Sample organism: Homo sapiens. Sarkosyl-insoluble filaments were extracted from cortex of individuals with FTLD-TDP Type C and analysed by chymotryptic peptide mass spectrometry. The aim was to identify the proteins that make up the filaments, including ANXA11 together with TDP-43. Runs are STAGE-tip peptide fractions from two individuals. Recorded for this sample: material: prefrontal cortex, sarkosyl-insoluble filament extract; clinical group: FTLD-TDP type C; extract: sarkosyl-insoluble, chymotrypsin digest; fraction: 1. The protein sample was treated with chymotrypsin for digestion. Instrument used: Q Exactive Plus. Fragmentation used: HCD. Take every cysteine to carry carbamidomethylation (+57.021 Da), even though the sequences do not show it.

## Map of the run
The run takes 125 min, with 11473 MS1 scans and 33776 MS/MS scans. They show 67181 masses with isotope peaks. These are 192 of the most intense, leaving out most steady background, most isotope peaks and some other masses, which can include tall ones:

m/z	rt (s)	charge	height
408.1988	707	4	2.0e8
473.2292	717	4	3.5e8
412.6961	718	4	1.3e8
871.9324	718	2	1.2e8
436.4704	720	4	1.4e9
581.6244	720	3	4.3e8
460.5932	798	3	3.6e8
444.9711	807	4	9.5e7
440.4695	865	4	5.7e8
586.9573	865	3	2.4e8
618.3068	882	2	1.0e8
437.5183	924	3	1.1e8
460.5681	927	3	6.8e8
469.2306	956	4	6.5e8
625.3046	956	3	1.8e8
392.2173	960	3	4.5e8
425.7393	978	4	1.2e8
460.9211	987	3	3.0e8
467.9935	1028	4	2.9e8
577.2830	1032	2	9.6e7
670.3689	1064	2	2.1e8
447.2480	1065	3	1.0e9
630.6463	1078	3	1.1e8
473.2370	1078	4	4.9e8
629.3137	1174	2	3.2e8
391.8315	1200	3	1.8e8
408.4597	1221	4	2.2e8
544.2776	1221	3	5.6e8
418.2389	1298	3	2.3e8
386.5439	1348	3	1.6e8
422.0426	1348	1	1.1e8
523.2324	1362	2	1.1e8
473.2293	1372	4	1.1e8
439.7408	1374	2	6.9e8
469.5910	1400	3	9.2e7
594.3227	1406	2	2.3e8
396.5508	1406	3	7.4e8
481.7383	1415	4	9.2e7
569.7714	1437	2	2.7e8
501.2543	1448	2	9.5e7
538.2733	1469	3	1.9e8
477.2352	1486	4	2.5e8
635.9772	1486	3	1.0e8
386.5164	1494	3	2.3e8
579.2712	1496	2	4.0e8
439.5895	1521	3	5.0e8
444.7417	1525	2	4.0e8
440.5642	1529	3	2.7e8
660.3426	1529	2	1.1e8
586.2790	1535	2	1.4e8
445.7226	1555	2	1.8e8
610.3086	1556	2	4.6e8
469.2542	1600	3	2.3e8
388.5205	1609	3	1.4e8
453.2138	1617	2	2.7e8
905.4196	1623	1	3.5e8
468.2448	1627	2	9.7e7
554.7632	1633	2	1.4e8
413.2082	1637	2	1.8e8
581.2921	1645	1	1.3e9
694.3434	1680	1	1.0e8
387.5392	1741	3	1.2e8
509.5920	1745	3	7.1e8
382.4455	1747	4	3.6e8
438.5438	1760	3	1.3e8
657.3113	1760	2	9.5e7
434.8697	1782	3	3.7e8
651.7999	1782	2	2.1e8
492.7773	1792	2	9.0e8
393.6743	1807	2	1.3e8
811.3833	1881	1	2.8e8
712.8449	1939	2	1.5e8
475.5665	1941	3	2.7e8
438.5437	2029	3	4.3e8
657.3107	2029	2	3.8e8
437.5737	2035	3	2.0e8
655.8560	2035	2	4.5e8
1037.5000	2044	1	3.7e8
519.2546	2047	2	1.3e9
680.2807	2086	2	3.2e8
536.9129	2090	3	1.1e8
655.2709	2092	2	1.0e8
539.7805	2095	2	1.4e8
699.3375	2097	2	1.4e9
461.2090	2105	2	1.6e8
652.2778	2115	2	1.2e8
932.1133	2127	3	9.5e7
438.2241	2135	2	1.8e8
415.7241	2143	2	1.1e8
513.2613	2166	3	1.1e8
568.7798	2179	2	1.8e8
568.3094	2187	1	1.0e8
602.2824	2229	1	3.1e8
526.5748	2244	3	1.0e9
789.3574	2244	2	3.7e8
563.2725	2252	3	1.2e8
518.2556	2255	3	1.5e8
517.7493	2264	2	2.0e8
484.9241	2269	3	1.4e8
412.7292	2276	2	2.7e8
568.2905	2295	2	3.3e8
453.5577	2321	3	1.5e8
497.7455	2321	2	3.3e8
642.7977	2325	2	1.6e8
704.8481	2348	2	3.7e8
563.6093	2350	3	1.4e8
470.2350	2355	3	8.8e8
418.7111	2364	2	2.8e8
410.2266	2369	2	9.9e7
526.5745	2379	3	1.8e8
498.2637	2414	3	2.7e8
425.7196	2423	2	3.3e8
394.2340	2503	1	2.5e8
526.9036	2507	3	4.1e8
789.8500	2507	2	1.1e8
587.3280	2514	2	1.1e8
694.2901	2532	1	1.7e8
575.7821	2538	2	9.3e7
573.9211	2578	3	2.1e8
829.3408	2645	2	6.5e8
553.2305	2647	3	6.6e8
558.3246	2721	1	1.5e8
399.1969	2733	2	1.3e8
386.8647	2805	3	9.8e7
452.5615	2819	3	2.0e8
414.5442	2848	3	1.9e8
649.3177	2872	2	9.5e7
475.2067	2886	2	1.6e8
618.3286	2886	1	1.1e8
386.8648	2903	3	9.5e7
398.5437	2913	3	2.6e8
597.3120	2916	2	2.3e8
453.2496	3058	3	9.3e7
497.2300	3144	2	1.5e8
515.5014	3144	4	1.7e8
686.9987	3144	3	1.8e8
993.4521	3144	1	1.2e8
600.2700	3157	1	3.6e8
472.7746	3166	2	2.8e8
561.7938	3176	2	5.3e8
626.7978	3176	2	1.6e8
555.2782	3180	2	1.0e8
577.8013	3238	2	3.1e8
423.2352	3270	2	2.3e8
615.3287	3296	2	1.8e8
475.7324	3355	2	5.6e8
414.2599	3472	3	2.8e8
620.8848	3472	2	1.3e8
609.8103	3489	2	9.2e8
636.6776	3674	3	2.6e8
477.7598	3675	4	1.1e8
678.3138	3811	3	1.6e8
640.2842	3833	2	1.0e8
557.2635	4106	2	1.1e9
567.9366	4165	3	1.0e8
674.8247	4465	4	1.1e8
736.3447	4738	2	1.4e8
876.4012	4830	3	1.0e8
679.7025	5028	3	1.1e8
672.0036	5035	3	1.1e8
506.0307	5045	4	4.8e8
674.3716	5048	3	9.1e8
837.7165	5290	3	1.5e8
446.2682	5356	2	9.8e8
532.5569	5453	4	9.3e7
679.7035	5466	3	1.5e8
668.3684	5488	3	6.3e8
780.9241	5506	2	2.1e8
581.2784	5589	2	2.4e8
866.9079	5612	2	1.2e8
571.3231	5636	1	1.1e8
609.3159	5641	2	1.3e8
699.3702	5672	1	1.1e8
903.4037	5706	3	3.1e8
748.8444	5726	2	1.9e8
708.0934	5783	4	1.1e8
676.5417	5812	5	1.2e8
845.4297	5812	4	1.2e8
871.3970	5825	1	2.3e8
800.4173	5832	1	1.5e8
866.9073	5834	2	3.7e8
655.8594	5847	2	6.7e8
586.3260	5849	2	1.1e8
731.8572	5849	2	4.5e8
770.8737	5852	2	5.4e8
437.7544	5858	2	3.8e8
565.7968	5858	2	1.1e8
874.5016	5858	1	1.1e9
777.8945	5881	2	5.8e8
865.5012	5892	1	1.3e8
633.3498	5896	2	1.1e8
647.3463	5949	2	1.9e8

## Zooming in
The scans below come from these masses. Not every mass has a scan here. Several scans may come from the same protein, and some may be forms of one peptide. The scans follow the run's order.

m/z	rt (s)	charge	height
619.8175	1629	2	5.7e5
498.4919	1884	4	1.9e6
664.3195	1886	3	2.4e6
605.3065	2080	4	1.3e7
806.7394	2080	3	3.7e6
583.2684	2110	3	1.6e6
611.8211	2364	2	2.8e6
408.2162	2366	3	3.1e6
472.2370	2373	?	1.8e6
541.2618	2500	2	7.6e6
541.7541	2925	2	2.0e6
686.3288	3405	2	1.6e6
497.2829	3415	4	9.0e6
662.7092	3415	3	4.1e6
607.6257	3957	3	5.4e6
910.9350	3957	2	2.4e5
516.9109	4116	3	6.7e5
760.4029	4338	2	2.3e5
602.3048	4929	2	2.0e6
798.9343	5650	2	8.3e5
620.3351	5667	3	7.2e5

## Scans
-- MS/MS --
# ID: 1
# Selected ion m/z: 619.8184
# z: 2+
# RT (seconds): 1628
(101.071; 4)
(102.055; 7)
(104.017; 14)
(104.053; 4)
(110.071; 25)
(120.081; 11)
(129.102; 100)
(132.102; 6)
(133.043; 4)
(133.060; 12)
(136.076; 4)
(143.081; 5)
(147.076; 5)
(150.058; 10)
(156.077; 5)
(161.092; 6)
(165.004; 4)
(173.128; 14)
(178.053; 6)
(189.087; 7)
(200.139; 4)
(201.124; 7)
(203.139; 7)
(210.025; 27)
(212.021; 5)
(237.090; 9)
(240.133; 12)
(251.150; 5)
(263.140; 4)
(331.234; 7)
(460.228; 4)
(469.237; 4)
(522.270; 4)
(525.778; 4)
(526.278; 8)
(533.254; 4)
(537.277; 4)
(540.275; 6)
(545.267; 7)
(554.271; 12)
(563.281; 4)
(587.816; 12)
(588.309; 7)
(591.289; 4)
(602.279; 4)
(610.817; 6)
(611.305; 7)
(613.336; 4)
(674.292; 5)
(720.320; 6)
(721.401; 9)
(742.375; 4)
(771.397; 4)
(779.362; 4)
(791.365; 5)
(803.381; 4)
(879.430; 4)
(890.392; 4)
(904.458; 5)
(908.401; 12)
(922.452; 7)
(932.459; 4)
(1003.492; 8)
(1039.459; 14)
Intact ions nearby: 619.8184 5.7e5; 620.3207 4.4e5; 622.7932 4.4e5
Suggested sequence: STKTDM[Oxidation]VEKAL (99%)
Source protein: Unconventional myosin-Id (MYO1D, O94832)
Peaks accounted for:
102.055 E immonium
104.053 M immonium
132.102 y(1)
161.092 a(2)
189.087 b(2)
203.139 y(2)
331.234 y(3)
525.778 y(9)++
533.254 b(5)
545.267 b(10)-H2O++
554.271 b(10)++
587.816 p-CH4SO++
610.817 p-H2O++
611.305 p-NH3++
779.362 b(7)
890.392 b(8)-H2O
908.401 b(8)
922.452 y(8)

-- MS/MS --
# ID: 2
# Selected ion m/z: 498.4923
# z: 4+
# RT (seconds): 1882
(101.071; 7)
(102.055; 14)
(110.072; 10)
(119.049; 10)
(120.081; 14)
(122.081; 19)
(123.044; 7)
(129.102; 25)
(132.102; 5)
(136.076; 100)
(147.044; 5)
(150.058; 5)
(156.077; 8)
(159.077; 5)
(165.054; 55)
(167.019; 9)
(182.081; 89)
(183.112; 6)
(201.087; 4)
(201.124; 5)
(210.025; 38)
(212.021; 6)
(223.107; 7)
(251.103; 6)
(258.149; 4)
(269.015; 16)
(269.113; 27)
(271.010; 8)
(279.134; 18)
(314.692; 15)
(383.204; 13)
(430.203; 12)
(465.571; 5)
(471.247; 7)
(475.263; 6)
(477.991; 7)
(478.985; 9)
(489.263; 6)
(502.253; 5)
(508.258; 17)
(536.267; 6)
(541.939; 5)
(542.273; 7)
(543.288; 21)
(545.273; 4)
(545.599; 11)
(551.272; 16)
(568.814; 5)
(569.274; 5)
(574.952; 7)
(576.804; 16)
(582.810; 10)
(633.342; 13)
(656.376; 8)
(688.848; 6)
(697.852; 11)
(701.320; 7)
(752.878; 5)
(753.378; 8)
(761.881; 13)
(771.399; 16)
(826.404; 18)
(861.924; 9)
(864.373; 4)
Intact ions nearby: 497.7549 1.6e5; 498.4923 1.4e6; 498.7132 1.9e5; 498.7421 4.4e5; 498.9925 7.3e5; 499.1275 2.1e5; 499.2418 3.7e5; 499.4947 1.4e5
Suggested sequence: TGRDIIDKQHTEQEASY (99%)
Source protein: Unconventional myosin-Id (MYO1D, O94832)
Peaks accounted for:
101.071 Q immonium
102.055 E immonium
110.072 H immonium
136.076 Y immonium
159.077 b(2)
182.081 y(1)
201.087 internal EA
251.103 y(2)-H2O
269.113 y(2)
430.203 b(4)
465.571 b(12)+++
508.258 b(13)+++
543.288 b(5)
551.272 b(14)+++
574.952 b(15)+++
582.810 b(10)++
656.376 b(6)
688.848 b(12)-H2O++
697.852 b(12)++
752.878 b(13)-H2O++
753.378 b(7)-H2O
761.881 b(13)++
771.399 b(7)
826.404 b(14)++
861.924 b(15)++

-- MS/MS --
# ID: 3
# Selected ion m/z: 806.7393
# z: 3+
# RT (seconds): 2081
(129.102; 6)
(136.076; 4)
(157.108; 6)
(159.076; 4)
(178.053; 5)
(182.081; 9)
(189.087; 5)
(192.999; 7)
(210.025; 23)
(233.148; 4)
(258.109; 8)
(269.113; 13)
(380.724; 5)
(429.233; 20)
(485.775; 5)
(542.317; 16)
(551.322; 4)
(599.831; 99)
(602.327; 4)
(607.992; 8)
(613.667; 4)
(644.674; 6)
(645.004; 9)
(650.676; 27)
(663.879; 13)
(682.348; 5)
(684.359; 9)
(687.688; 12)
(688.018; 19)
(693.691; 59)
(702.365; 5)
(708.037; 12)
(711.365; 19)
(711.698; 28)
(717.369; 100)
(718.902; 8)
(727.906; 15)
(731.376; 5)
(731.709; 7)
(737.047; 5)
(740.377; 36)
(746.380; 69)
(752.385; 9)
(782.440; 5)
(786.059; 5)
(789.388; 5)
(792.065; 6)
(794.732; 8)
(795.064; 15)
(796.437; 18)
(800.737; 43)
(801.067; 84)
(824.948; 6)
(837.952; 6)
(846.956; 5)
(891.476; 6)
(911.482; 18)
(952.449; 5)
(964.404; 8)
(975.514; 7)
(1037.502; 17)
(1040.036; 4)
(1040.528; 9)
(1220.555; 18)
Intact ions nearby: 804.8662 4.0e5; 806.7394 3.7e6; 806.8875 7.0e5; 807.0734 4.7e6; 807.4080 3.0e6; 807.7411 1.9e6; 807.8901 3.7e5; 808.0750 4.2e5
Relative to scan 2, the neutral mass is about 427.26 Da heavier. Recurring here: that scan's y(1) and y(2). Shifted by that mass, divided by the ion's charge: that scan's b(10)++ to 796.437 (b(14)++ here), b(12)++ to 911.482 (b(16)++ here), b(13)++ to 975.514 (b(17)++ here), b(14)++ to 1040.036 (b(18)++ here).
Suggested sequence: RTVATGRDIIDKQHTEQEASY (99%)
Source protein: Unconventional myosin-Id (MYO1D, O94832)
Peaks accounted for:
136.076 Y immonium
159.076 internal TG
182.081 y(1)
258.109 internal EQ
269.113 y(2)
429.233 b(8)++
485.775 b(9)++
542.317 b(10)++
599.831 b(11)++
663.879 b(12)++
718.902 b(13)-H2O++
727.906 b(13)++
796.437 b(14)++
800.737 p-H2O+++
801.067 p-NH3+++
837.952 b(15)-H2O++
846.956 b(15)++
911.482 b(16)++
964.404 y(8)
975.514 b(17)++
1040.036 b(18)++
1220.555 y(10)

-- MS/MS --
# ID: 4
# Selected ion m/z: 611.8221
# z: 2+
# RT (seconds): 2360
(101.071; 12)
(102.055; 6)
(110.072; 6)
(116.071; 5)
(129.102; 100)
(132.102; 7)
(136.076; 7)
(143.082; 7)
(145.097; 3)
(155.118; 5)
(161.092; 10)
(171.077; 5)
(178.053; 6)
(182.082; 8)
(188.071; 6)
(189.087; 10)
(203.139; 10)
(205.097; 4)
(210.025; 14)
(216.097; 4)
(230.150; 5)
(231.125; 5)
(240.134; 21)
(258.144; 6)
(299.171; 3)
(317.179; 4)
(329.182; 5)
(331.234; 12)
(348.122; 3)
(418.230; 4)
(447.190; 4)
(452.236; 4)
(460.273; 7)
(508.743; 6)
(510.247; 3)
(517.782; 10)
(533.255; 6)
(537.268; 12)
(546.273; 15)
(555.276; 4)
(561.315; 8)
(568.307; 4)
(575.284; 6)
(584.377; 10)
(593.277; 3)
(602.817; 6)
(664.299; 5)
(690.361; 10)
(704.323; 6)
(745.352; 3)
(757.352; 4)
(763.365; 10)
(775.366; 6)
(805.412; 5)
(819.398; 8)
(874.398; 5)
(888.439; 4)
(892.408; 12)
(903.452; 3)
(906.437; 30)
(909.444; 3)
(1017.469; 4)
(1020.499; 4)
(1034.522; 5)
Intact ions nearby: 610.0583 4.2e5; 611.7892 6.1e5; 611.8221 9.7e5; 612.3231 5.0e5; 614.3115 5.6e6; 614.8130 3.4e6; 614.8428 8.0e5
Compared with scan 1, the neutral mass is about 15.99 Da lighter. Shared peaks include that scan's b(2), b(5), y(1), y(2) and y(3). Moved by the same mass, divided by the ion's charge: scan 1's b(7) to 763.365, b(8) to 892.408, b(10)++ to 546.273, y(9)++ to 517.782.
Suggested sequence: STKTDMVEKAL (99%)
Source protein: Unconventional myosin-Id (MYO1D, O94832)
Peaks accounted for:
102.055 E immonium
132.102 y(1)
161.092 a(2)
171.077 b(2)-H2O
189.087 b(2)
203.139 y(2)
299.171 b(3)-H2O
317.179 b(3)
329.182 internal EKA
331.234 y(3)
348.122 internal TDM
418.230 b(4)
447.190 internal TDMV
460.273 y(4)
517.782 y(9)++
533.255 b(5)
537.268 b(10)-H2O++
546.273 b(10)++
568.307 y(10)++
602.817 p-H2O++
664.299 b(6)
745.352 b(7)-H2O
763.365 b(7)
805.412 y(7)
874.398 b(8)-H2O
888.439 y(8)-H2O
892.408 b(8)
1020.499 b(9)

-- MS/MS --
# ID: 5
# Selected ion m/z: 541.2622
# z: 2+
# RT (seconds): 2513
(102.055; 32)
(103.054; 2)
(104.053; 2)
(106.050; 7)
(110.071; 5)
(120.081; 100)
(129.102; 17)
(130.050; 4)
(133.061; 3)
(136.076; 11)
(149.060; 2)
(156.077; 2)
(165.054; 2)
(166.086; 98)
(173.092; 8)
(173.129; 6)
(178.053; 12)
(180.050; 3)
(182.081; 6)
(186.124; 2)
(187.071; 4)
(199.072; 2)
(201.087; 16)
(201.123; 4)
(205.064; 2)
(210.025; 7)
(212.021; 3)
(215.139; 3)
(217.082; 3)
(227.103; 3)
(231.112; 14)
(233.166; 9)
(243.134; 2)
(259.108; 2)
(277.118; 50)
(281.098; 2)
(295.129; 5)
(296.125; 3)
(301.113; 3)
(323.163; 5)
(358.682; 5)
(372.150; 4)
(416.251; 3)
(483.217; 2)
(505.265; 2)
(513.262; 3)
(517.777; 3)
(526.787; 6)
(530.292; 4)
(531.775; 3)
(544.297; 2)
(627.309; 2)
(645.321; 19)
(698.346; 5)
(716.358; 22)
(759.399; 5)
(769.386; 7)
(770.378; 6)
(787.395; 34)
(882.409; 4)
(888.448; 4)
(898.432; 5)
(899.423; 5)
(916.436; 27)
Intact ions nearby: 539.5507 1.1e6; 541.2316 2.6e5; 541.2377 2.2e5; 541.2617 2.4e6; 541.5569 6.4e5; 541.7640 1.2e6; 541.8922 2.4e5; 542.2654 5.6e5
Suggested sequence: KSSINDAAEF (99%)
Source protein: Unconventional myosin-Id (MYO1D, O94832)
Peaks accounted for:
102.055 E immonium
120.081 F immonium
166.086 y(1)
173.092 internal AE-CO
173.129 internal SI-CO
187.071 internal DA
201.087 internal AE
201.123 internal SI
277.118 y(2)-H2O
295.129 y(2)
301.113 internal NDA
323.163 b(6)++
358.682 b(7)++
372.150 internal NDAA
416.251 b(4)
513.262 b(5)-NH3
530.292 b(5)
627.309 b(6)-H2O
645.321 b(6)
698.346 b(7)-H2O
716.358 b(7)
759.399 a(8)
769.386 b(8)-H2O
787.395 b(8)
888.448 a(9)
898.432 b(9)-H2O
916.436 b(9)

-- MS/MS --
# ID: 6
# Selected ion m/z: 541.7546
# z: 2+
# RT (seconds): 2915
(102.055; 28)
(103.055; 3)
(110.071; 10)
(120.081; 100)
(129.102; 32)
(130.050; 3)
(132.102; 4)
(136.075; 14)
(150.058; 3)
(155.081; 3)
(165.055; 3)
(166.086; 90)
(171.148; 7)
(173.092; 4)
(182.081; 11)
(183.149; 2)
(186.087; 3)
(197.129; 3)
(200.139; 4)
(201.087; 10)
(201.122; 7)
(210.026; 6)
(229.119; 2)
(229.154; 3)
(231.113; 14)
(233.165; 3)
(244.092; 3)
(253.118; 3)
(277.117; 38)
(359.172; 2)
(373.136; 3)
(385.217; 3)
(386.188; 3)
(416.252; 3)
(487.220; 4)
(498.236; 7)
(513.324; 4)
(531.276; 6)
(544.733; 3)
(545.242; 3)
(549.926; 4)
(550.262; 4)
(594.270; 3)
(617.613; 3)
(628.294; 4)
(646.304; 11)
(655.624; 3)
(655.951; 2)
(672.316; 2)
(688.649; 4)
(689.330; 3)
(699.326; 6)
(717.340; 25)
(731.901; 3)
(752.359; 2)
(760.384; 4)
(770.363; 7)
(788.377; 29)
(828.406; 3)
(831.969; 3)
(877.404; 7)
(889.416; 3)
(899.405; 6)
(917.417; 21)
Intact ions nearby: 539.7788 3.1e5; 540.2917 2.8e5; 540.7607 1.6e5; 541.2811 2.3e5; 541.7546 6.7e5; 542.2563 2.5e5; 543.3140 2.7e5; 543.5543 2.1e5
Against scan 5, the neutral mass is about 0.98 Da heavier. The peaks in common include that scan's b(4) and y(1). Moved by the same mass, divided by the ion's charge: that scan's b(5) to 531.276, b(6) to 646.304, b(7) to 717.340, b(7)++ to 359.172, b(8) to 788.377.
Suggested sequence: KSSIN[Deamidated]DAAEF (99%)
Source protein: Unconventional myosin-Id (MYO1D, O94832)
Peaks accounted for:
102.055 E immonium
120.081 F immonium
166.086 y(1)
173.092 internal AE-CO
201.087 internal AE
201.122 internal SI
229.119 internal IN[Deamidated]
277.117 y(2)-H2O
359.172 b(7)++
373.136 internal N[Deamidated]DAA
416.252 b(4)
531.276 b(5)
628.294 b(6)-H2O
646.304 b(6)
699.326 b(7)-H2O
717.340 b(7)
760.384 a(8)
770.363 b(8)-H2O
788.377 b(8)
899.405 b(9)-H2O
917.417 b(9)

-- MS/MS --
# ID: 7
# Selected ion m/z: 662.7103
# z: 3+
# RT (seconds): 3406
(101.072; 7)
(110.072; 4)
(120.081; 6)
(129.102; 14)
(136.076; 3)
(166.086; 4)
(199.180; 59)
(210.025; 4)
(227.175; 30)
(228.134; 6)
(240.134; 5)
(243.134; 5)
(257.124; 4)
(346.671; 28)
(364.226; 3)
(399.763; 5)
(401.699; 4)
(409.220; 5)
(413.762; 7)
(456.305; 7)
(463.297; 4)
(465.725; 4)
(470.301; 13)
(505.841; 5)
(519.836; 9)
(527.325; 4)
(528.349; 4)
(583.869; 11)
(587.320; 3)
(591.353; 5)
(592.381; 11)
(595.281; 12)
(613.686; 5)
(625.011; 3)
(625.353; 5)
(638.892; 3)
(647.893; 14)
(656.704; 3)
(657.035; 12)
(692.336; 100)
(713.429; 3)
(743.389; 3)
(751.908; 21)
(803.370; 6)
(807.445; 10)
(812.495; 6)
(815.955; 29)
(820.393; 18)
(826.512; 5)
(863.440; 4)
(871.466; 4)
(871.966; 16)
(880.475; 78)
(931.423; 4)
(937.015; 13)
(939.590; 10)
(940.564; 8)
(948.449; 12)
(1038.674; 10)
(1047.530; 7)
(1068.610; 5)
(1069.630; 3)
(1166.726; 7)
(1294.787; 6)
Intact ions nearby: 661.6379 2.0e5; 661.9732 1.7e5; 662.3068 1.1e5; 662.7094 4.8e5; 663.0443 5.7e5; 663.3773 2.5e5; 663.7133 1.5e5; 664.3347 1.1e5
Suggested sequence: LLEKSRVIVQQPGERSF (99%)
Source protein: Unconventional myosin-Id (MYO1D, O94832)
Peaks accounted for:
101.072 Q immonium
120.081 F immonium
166.086 y(1)
199.180 a(2)
227.175 b(2)
228.134 internal VQ
243.134 internal LE
257.124 internal QQ
346.671 y(6)++
364.226 b(6)++
401.699 y(7)-H2O++
409.220 y(3)
413.762 b(7)++
465.725 y(8)-H2O++
470.301 b(8)++
519.836 b(9)++
583.869 b(10)++
587.320 y(15)+++
595.281 y(5)
625.011 y(16)+++
638.892 b(11)-H2O++
647.893 b(11)++
656.704 p-H2O+++
657.035 p-NH3+++
692.336 y(6)
743.389 y(13)-NH3++
751.908 y(13)++
803.370 y(7)-NH3
807.445 y(14)-NH3++
815.955 y(14)++
820.393 y(7)
826.512 b(7)
871.466 y(15)-H2O++
871.966 y(15)-NH3++
880.475 y(15)++
931.423 y(8)-NH3
937.015 y(16)++
939.590 b(8)
948.449 y(8)
1038.674 b(9)
1047.530 y(9)
1166.726 b(10)
1294.787 b(11)

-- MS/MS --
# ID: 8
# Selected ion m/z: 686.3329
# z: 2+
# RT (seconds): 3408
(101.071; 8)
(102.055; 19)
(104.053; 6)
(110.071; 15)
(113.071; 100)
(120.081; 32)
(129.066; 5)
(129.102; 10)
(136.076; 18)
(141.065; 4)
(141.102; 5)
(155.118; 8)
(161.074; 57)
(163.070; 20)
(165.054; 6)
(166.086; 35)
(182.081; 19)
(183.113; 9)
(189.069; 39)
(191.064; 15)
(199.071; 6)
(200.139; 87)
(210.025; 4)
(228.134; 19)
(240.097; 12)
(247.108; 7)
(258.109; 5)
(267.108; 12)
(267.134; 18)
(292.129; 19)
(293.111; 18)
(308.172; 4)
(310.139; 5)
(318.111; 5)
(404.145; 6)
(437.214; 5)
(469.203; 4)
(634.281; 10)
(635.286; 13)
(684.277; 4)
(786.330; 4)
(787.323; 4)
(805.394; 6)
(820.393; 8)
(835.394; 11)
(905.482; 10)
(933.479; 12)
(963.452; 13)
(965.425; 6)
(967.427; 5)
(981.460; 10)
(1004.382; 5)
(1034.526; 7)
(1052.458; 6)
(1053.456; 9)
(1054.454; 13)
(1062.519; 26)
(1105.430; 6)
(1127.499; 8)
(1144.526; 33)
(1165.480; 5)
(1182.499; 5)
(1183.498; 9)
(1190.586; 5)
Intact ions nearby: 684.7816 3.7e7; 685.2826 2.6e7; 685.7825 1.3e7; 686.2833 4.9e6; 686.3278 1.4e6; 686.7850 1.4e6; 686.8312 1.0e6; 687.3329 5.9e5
Suggested sequence: NIYGRDTIEQY (95%)
Source protein: Unconventional myosin-Id (MYO1D, O94832)
Peaks accounted for:
101.071 Q immonium
102.055 E immonium
136.076 Y immonium
182.081 y(1)
200.139 a(2)
228.134 b(2)
292.129 y(2)-H2O
293.111 y(2)-NH3
310.139 y(2)
820.393 b(7)
905.482 a(8)
933.479 b(8)
963.452 y(8)-H2O
981.460 y(8)
1034.526 a(9)
1062.519 b(9)
1127.499 y(9)-NH3
1144.526 y(9)
1190.586 b(10)

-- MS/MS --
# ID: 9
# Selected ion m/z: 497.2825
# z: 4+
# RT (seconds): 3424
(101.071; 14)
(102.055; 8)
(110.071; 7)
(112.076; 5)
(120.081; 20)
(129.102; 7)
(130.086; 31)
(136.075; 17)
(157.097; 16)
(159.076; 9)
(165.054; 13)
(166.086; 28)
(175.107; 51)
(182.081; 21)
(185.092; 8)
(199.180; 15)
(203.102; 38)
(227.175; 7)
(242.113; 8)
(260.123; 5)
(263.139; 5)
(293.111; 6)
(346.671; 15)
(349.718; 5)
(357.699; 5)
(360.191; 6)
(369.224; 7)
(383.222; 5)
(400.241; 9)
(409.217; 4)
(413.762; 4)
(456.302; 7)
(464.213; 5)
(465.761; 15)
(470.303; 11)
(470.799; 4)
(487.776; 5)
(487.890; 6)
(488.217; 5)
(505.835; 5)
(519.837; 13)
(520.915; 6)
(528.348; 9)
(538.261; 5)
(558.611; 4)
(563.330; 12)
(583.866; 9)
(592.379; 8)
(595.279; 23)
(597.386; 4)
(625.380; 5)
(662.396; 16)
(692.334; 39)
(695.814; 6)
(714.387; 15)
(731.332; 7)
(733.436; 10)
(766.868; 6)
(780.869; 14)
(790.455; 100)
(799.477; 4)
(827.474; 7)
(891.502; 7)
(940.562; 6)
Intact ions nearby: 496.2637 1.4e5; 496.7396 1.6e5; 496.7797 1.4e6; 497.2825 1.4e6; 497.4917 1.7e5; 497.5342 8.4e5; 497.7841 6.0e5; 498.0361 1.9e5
Same neutral mass as scan 7, at another charge and at about the same time. Recurring here: scan 7's b(8)++, b(9)++, b(10)++, y(1), y(3), y(5), y(6) and y(6)++.
Suggested sequence: LLEKSRVIVQQPGERSF (99%)
Source protein: Unconventional myosin-Id (MYO1D, O94832)
Peaks accounted for:
101.071 Q immonium
102.055 E immonium
120.081 F immonium
166.086 y(1)
199.180 a(2)
227.175 b(2)
346.671 y(6)++
409.217 y(3)
413.762 b(7)++
470.303 b(8)++
519.837 b(9)++
538.261 y(4)
583.866 b(10)++
595.279 y(5)
692.334 y(6)
Likely also present: TTGAVRQIF/2 at m/z 496.78, with b(2) 203.102, b(3) 260.123, y(4) 563.330, y(5) 662.396, b(7) 714.387, y(6) 733.436, y(7) 790.455, b(8) 827.474, y(8) 891.502

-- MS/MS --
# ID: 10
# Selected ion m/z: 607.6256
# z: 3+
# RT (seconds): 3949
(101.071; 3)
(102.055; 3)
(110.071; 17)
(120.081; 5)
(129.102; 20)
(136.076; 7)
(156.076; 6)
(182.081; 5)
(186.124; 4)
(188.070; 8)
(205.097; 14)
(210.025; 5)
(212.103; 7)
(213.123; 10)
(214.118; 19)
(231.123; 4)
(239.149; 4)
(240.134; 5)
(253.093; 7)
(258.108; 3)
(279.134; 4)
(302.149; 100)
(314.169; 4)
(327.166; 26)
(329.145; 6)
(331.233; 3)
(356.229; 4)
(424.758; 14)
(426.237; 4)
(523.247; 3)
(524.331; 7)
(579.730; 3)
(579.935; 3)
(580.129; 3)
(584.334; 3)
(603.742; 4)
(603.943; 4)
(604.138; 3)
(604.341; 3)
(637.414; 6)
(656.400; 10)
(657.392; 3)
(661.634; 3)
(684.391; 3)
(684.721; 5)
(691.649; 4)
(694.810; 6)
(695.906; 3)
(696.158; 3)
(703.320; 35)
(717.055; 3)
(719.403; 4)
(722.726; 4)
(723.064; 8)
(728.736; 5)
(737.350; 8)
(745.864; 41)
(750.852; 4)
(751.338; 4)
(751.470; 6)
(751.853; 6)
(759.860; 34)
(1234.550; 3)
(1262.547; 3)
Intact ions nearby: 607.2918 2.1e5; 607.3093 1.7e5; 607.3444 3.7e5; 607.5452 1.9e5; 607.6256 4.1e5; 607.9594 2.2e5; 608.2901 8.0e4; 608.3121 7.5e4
Suggested sequence: KQEQEEYQREGIPW selected as M+1 (60%) or another sequence or form (40%)
Source protein: Unconventional myosin-Id (MYO1D, O94832), if the peptide is right
Peaks accounted for:
101.071 Q immonium
102.055 E immonium
120.081 b(2)-H2O++
136.076 Y immonium
205.097 y(1)
239.149 b(2)-H2O
240.134 b(2)-NH3
302.149 y(2)
694.810 b(11)-NH3++
703.320 b(11)++
750.852 b(12)-H2O++
751.338 b(12)-NH3++
759.860 b(12)++

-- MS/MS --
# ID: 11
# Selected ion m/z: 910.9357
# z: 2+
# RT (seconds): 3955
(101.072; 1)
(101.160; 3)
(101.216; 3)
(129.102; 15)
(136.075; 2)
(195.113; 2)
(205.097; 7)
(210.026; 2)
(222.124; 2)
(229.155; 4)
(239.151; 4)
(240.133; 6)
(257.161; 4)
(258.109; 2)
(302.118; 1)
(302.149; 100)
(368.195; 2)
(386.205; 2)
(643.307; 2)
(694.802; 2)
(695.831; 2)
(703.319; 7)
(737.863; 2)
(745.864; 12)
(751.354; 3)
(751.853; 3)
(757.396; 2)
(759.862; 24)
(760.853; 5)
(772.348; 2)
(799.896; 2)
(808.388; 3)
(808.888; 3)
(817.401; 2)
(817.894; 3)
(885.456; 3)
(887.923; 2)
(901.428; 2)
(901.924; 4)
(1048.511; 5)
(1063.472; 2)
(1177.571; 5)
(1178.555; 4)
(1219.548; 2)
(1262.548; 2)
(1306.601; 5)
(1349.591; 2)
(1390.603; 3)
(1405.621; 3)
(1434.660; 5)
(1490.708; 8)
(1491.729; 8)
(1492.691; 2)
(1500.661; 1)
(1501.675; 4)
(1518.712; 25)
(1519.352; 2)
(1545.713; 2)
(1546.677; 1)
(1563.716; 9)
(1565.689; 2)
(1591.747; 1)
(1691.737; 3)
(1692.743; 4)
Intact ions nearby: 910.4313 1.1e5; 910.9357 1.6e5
Suggested sequence: KQEQEEYQREGIPW selected as M+1 (99%)
Source protein: Unconventional myosin-Id (MYO1D, O94832)
Peaks accounted for:
101.072 Q immonium
136.075 Y immonium
205.097 y(1)
239.151 b(2)-H2O
240.133 b(2)-NH3
257.161 b(2)
258.109 internal QE
302.149 y(2)
368.195 b(3)-H2O
386.205 b(3)
643.307 b(5)
694.802 b(11)-NH3++
703.319 b(11)++
751.354 b(12)-NH3++
751.853 b(12)-NH3++ isotope
757.396 y(6)
759.862 b(12)++
772.348 b(6)
808.388 b(13)++
808.888 b(13)++ isotope
885.456 y(7)
901.428 p-H2O++
901.924 p-NH3++
1048.511 y(8)
1063.472 b(8)
1177.571 y(9)
1219.548 b(9)
1306.601 y(10)
1405.621 b(11)
1434.660 y(11)
1501.675 b(12)-NH3
1518.712 b(12)
1545.713 y(12)-H2O
1546.677 y(12)-NH3
1563.716 y(12)
1691.737 y(13)
1692.743 y(13) isotope

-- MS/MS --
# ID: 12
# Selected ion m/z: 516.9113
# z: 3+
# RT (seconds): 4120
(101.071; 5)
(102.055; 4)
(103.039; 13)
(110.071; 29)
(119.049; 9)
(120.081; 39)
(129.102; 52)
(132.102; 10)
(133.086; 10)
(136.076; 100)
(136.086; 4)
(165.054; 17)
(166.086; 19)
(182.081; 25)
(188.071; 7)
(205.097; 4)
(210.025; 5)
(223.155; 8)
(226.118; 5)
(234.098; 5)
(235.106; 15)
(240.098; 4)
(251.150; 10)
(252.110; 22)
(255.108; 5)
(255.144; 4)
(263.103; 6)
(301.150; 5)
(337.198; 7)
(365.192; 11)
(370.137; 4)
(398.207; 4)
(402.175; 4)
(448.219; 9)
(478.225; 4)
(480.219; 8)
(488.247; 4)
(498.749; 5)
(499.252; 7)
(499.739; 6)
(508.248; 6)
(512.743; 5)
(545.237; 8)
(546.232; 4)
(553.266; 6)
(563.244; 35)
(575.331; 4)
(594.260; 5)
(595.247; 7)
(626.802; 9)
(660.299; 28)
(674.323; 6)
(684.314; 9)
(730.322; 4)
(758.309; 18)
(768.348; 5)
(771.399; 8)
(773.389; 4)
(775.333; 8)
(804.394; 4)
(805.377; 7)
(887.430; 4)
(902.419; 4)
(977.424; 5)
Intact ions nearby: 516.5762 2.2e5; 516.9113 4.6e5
Suggested sequence: DFKGDPIGGHIN[Deamidated]NY selected as M+1 (80%) or DFKGDPIGGHINN[Deamidated]Y selected as M+1 (10%)
Source protein: Unconventional myosin-Id (MYO1D, O94832)
Fragments explained for the leading candidate:
110.071 H immonium
120.081 F immonium
136.076 Y immonium
182.081 y(1)
223.155 internal HI-CO
235.106 a(2)
251.150 internal HI
252.110 internal GGH
263.103 b(2)
301.150 internal KGD
365.192 internal IGGH
448.219 b(4)
480.219 internal HIN[Deamidated]N
512.743 b(10)++
545.237 b(5)-H2O
563.244 b(5)
575.331 internal PIGGHI
626.802 b(12)++
660.299 b(6)
758.309 y(7)-NH3
773.389 b(7)
775.333 y(7)
887.430 b(9)

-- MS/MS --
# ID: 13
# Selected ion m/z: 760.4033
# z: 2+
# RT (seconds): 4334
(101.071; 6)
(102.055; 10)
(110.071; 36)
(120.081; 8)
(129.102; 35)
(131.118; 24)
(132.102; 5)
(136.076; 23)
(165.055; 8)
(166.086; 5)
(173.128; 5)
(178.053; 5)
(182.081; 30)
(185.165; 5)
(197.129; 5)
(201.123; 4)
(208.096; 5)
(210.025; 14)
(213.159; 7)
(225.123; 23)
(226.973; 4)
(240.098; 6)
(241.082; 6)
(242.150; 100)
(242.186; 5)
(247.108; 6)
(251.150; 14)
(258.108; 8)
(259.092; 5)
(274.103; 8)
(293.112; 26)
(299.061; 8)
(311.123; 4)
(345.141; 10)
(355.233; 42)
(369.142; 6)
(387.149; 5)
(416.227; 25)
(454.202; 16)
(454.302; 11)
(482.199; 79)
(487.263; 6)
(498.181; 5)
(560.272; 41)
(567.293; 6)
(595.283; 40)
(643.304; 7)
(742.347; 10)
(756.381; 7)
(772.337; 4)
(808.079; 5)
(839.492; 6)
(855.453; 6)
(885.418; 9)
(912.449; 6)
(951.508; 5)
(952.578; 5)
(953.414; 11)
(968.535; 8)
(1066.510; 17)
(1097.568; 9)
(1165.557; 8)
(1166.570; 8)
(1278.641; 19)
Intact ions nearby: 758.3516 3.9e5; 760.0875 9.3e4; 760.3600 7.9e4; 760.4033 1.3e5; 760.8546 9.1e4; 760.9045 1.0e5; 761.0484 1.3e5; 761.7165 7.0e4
Suggested sequence: IQLVLKQEQEEY (99%)
Source protein: Unconventional myosin-Id (MYO1D, O94832)
Peaks accounted for:
101.071 Q immonium
102.055 E immonium
136.076 Y immonium
182.081 y(1)
225.123 b(2)-NH3
242.150 b(2)
293.112 y(2)-H2O
311.123 y(2)
355.233 b(3)
369.142 internal EQE-H2O
387.149 internal EQE
454.302 b(4)
952.578 b(8)
953.414 y(7)
1066.510 y(8)
1165.557 y(9)
1166.570 y(9) isotope
1278.641 y(10)

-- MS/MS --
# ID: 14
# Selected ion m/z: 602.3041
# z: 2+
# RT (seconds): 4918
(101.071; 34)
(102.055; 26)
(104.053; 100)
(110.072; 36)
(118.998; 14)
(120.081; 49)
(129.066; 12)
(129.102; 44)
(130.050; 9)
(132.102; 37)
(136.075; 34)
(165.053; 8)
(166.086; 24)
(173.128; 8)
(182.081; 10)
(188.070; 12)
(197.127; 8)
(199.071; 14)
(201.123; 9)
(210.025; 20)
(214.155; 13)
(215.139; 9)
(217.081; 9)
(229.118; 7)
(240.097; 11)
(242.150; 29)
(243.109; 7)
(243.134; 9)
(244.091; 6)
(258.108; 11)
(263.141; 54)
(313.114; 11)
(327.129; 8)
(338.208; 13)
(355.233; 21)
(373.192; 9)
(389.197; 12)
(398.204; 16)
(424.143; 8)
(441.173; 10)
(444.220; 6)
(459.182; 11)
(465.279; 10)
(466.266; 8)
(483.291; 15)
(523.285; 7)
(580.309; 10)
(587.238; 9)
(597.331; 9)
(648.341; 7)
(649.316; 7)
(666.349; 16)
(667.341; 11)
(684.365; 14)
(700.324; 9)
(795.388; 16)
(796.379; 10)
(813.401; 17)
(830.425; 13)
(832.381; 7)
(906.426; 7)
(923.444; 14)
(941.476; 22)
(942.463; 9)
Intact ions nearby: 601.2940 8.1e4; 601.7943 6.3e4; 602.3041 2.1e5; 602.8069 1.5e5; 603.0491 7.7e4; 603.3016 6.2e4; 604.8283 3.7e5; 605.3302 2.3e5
Suggested sequence: QLLQGGSEQML (99%)
Source protein: Unconventional myosin-Id (MYO1D, O94832)
Peaks accounted for:
101.071 a(1)
102.055 E immonium
104.053 M immonium
132.102 y(1)
199.071 internal SE-H2O
214.155 a(2)
217.081 internal SE
240.097 internal EQ-H2O
242.150 b(2)
243.109 internal QGG
258.108 internal EQ
263.141 y(2)
338.208 b(3)-NH3
355.233 b(3)
373.192 y(3)-H2O
465.279 b(4)-H2O
466.266 b(4)-NH3
483.291 b(4)
523.285 b(5)-NH3
580.309 b(6)-NH3
597.331 b(6)
666.349 b(7)-H2O
667.341 b(7)-NH3
684.365 b(7)
795.388 b(8)-H2O
796.379 b(8)-NH3
813.401 b(8)
923.444 b(9)-H2O
941.476 b(9)

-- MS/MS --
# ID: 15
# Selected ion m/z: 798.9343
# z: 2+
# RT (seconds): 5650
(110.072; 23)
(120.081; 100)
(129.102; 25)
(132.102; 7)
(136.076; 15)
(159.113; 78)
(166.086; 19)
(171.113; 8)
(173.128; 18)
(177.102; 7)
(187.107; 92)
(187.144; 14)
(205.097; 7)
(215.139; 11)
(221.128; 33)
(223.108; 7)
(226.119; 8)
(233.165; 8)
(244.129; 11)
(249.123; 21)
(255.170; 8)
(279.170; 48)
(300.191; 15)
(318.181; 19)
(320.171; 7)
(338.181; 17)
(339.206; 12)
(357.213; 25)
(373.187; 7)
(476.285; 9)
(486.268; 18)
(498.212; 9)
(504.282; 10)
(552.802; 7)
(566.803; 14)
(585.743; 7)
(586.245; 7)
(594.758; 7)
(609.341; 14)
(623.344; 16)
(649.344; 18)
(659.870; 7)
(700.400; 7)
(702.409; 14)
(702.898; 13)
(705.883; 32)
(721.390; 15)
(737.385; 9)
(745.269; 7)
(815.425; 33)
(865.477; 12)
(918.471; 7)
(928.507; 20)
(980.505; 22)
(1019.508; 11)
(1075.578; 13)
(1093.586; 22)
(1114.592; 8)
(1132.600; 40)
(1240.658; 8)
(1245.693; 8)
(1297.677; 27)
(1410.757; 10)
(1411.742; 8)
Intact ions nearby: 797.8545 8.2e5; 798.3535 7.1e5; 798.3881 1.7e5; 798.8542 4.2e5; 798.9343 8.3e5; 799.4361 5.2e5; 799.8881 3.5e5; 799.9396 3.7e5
Suggested sequence: SVIGFIDKNKDTLF (99%)
Source protein: Unconventional myosin-Id (MYO1D, O94832)
Peaks accounted for:
120.081 F immonium
159.113 a(2)
166.086 y(1)
171.113 internal IG
177.102 internal GF-CO
187.107 b(2)
187.144 internal TL-CO
205.097 internal GF
215.139 internal TL
244.129 internal DK
279.170 y(2)
300.191 b(3)
318.181 internal IGF
339.206 b(4)-H2O
357.213 b(4)
476.285 a(5)
486.268 b(5)-H2O
504.282 b(5)
623.344 y(5)
649.344 y(11)++
705.883 y(12)++
737.385 y(6)
865.477 y(7)
980.505 y(8)
1075.578 y(9)-H2O
1093.586 y(9)
1240.658 y(10)
1297.677 y(11)
1410.757 y(12)

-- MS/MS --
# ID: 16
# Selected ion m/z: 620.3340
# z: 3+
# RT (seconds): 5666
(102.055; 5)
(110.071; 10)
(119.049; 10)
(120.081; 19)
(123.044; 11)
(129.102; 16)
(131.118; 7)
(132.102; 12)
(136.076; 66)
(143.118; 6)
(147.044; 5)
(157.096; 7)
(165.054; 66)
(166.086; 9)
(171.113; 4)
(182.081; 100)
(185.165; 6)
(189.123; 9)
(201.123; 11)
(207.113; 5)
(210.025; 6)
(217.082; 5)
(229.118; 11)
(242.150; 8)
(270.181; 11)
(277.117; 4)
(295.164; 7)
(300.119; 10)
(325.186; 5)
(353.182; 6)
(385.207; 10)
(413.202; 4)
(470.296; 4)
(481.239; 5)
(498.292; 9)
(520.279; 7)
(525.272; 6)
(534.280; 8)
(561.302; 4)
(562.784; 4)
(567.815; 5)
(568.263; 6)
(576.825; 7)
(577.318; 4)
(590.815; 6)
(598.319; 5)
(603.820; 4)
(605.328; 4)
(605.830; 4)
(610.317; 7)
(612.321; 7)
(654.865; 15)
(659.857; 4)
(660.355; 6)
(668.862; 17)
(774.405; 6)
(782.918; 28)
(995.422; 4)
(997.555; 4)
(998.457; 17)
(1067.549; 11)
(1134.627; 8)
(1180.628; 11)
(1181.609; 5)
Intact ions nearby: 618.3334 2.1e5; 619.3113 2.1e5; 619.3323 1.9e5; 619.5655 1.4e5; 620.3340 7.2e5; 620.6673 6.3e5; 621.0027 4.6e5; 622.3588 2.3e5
Suggested sequence: DTTIHGKNTVIGVLDIY (90%)
Source protein: Unconventional myosin-Id (MYO1D, O94832)
Peaks accounted for:
110.071 H immonium
129.102 internal GV-CO
136.076 Y immonium
143.118 internal IG-CO
157.096 internal GV
171.113 internal IG
182.081 y(1)
201.123 internal TV
217.082 b(2)
229.118 internal LD
270.181 internal VIG
295.164 y(2)
300.119 b(3)-H2O
385.207 internal GVLD
413.202 b(4)-H2O
525.272 b(10)-H2O++
534.280 b(10)++
568.263 b(5)
590.815 b(11)++
610.317 b(12)-H2O++
659.857 b(13)-H2O++
660.355 b(13)-NH3++
668.862 b(13)++
774.405 b(15)-NH3++
782.918 b(15)++
1067.549 b(10)
1180.628 b(11)

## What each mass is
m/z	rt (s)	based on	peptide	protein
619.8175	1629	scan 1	STKTDM[Oxidation]VEKAL	MYO1D
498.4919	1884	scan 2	TGRDIIDKQHTEQEASY	MYO1D
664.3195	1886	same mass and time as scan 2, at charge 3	TGRDIIDKQHTEQEASY	MYO1D
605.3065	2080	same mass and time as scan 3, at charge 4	RTVATGRDIIDKQHTEQEASY	MYO1D
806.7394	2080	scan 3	RTVATGRDIIDKQHTEQEASY	MYO1D
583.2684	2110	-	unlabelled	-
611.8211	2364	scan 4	STKTDMVEKAL	MYO1D
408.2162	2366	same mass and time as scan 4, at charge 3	STKTDMVEKAL	MYO1D
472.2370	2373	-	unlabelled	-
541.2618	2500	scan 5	KSSINDAAEF	MYO1D
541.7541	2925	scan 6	KSSIN[Deamidated]DAAEF	MYO1D
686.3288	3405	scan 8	NIYGRDTIEQY	MYO1D
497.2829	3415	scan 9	LLEKSRVIVQQPGERSF	MYO1D
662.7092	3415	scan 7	LLEKSRVIVQQPGERSF	MYO1D
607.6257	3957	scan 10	KQEQEEYQREGIPW selected as M+1 (uncertain)	MYO1D, if the peptide is right
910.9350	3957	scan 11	KQEQEEYQREGIPW selected as M+1	MYO1D
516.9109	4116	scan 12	DFKGDPIGGHIN[Deamidated]NY selected as M+1 (uncertain)	MYO1D
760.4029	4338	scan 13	IQLVLKQEQEEY	MYO1D
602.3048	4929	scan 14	QLLQGGSEQML	MYO1D
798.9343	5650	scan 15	SVIGFIDKNKDTLF	MYO1D
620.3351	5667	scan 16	DTTIHGKNTVIGVLDIY	MYO1D

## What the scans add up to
- Scans 1, 2, 3, 4, 5, 6, 7, 8, 9, 11, 12, 13, 14, 15 and 16: 12 peptides of Unconventional myosin-Id (MYO1D, O94832). These scans cover residues 56-66, 171-201, 206-216, 238-247, 305-315, 318-338, 369-385, 412-430 and 515-528 of its 1006 residues. Scan 10 may belong here too.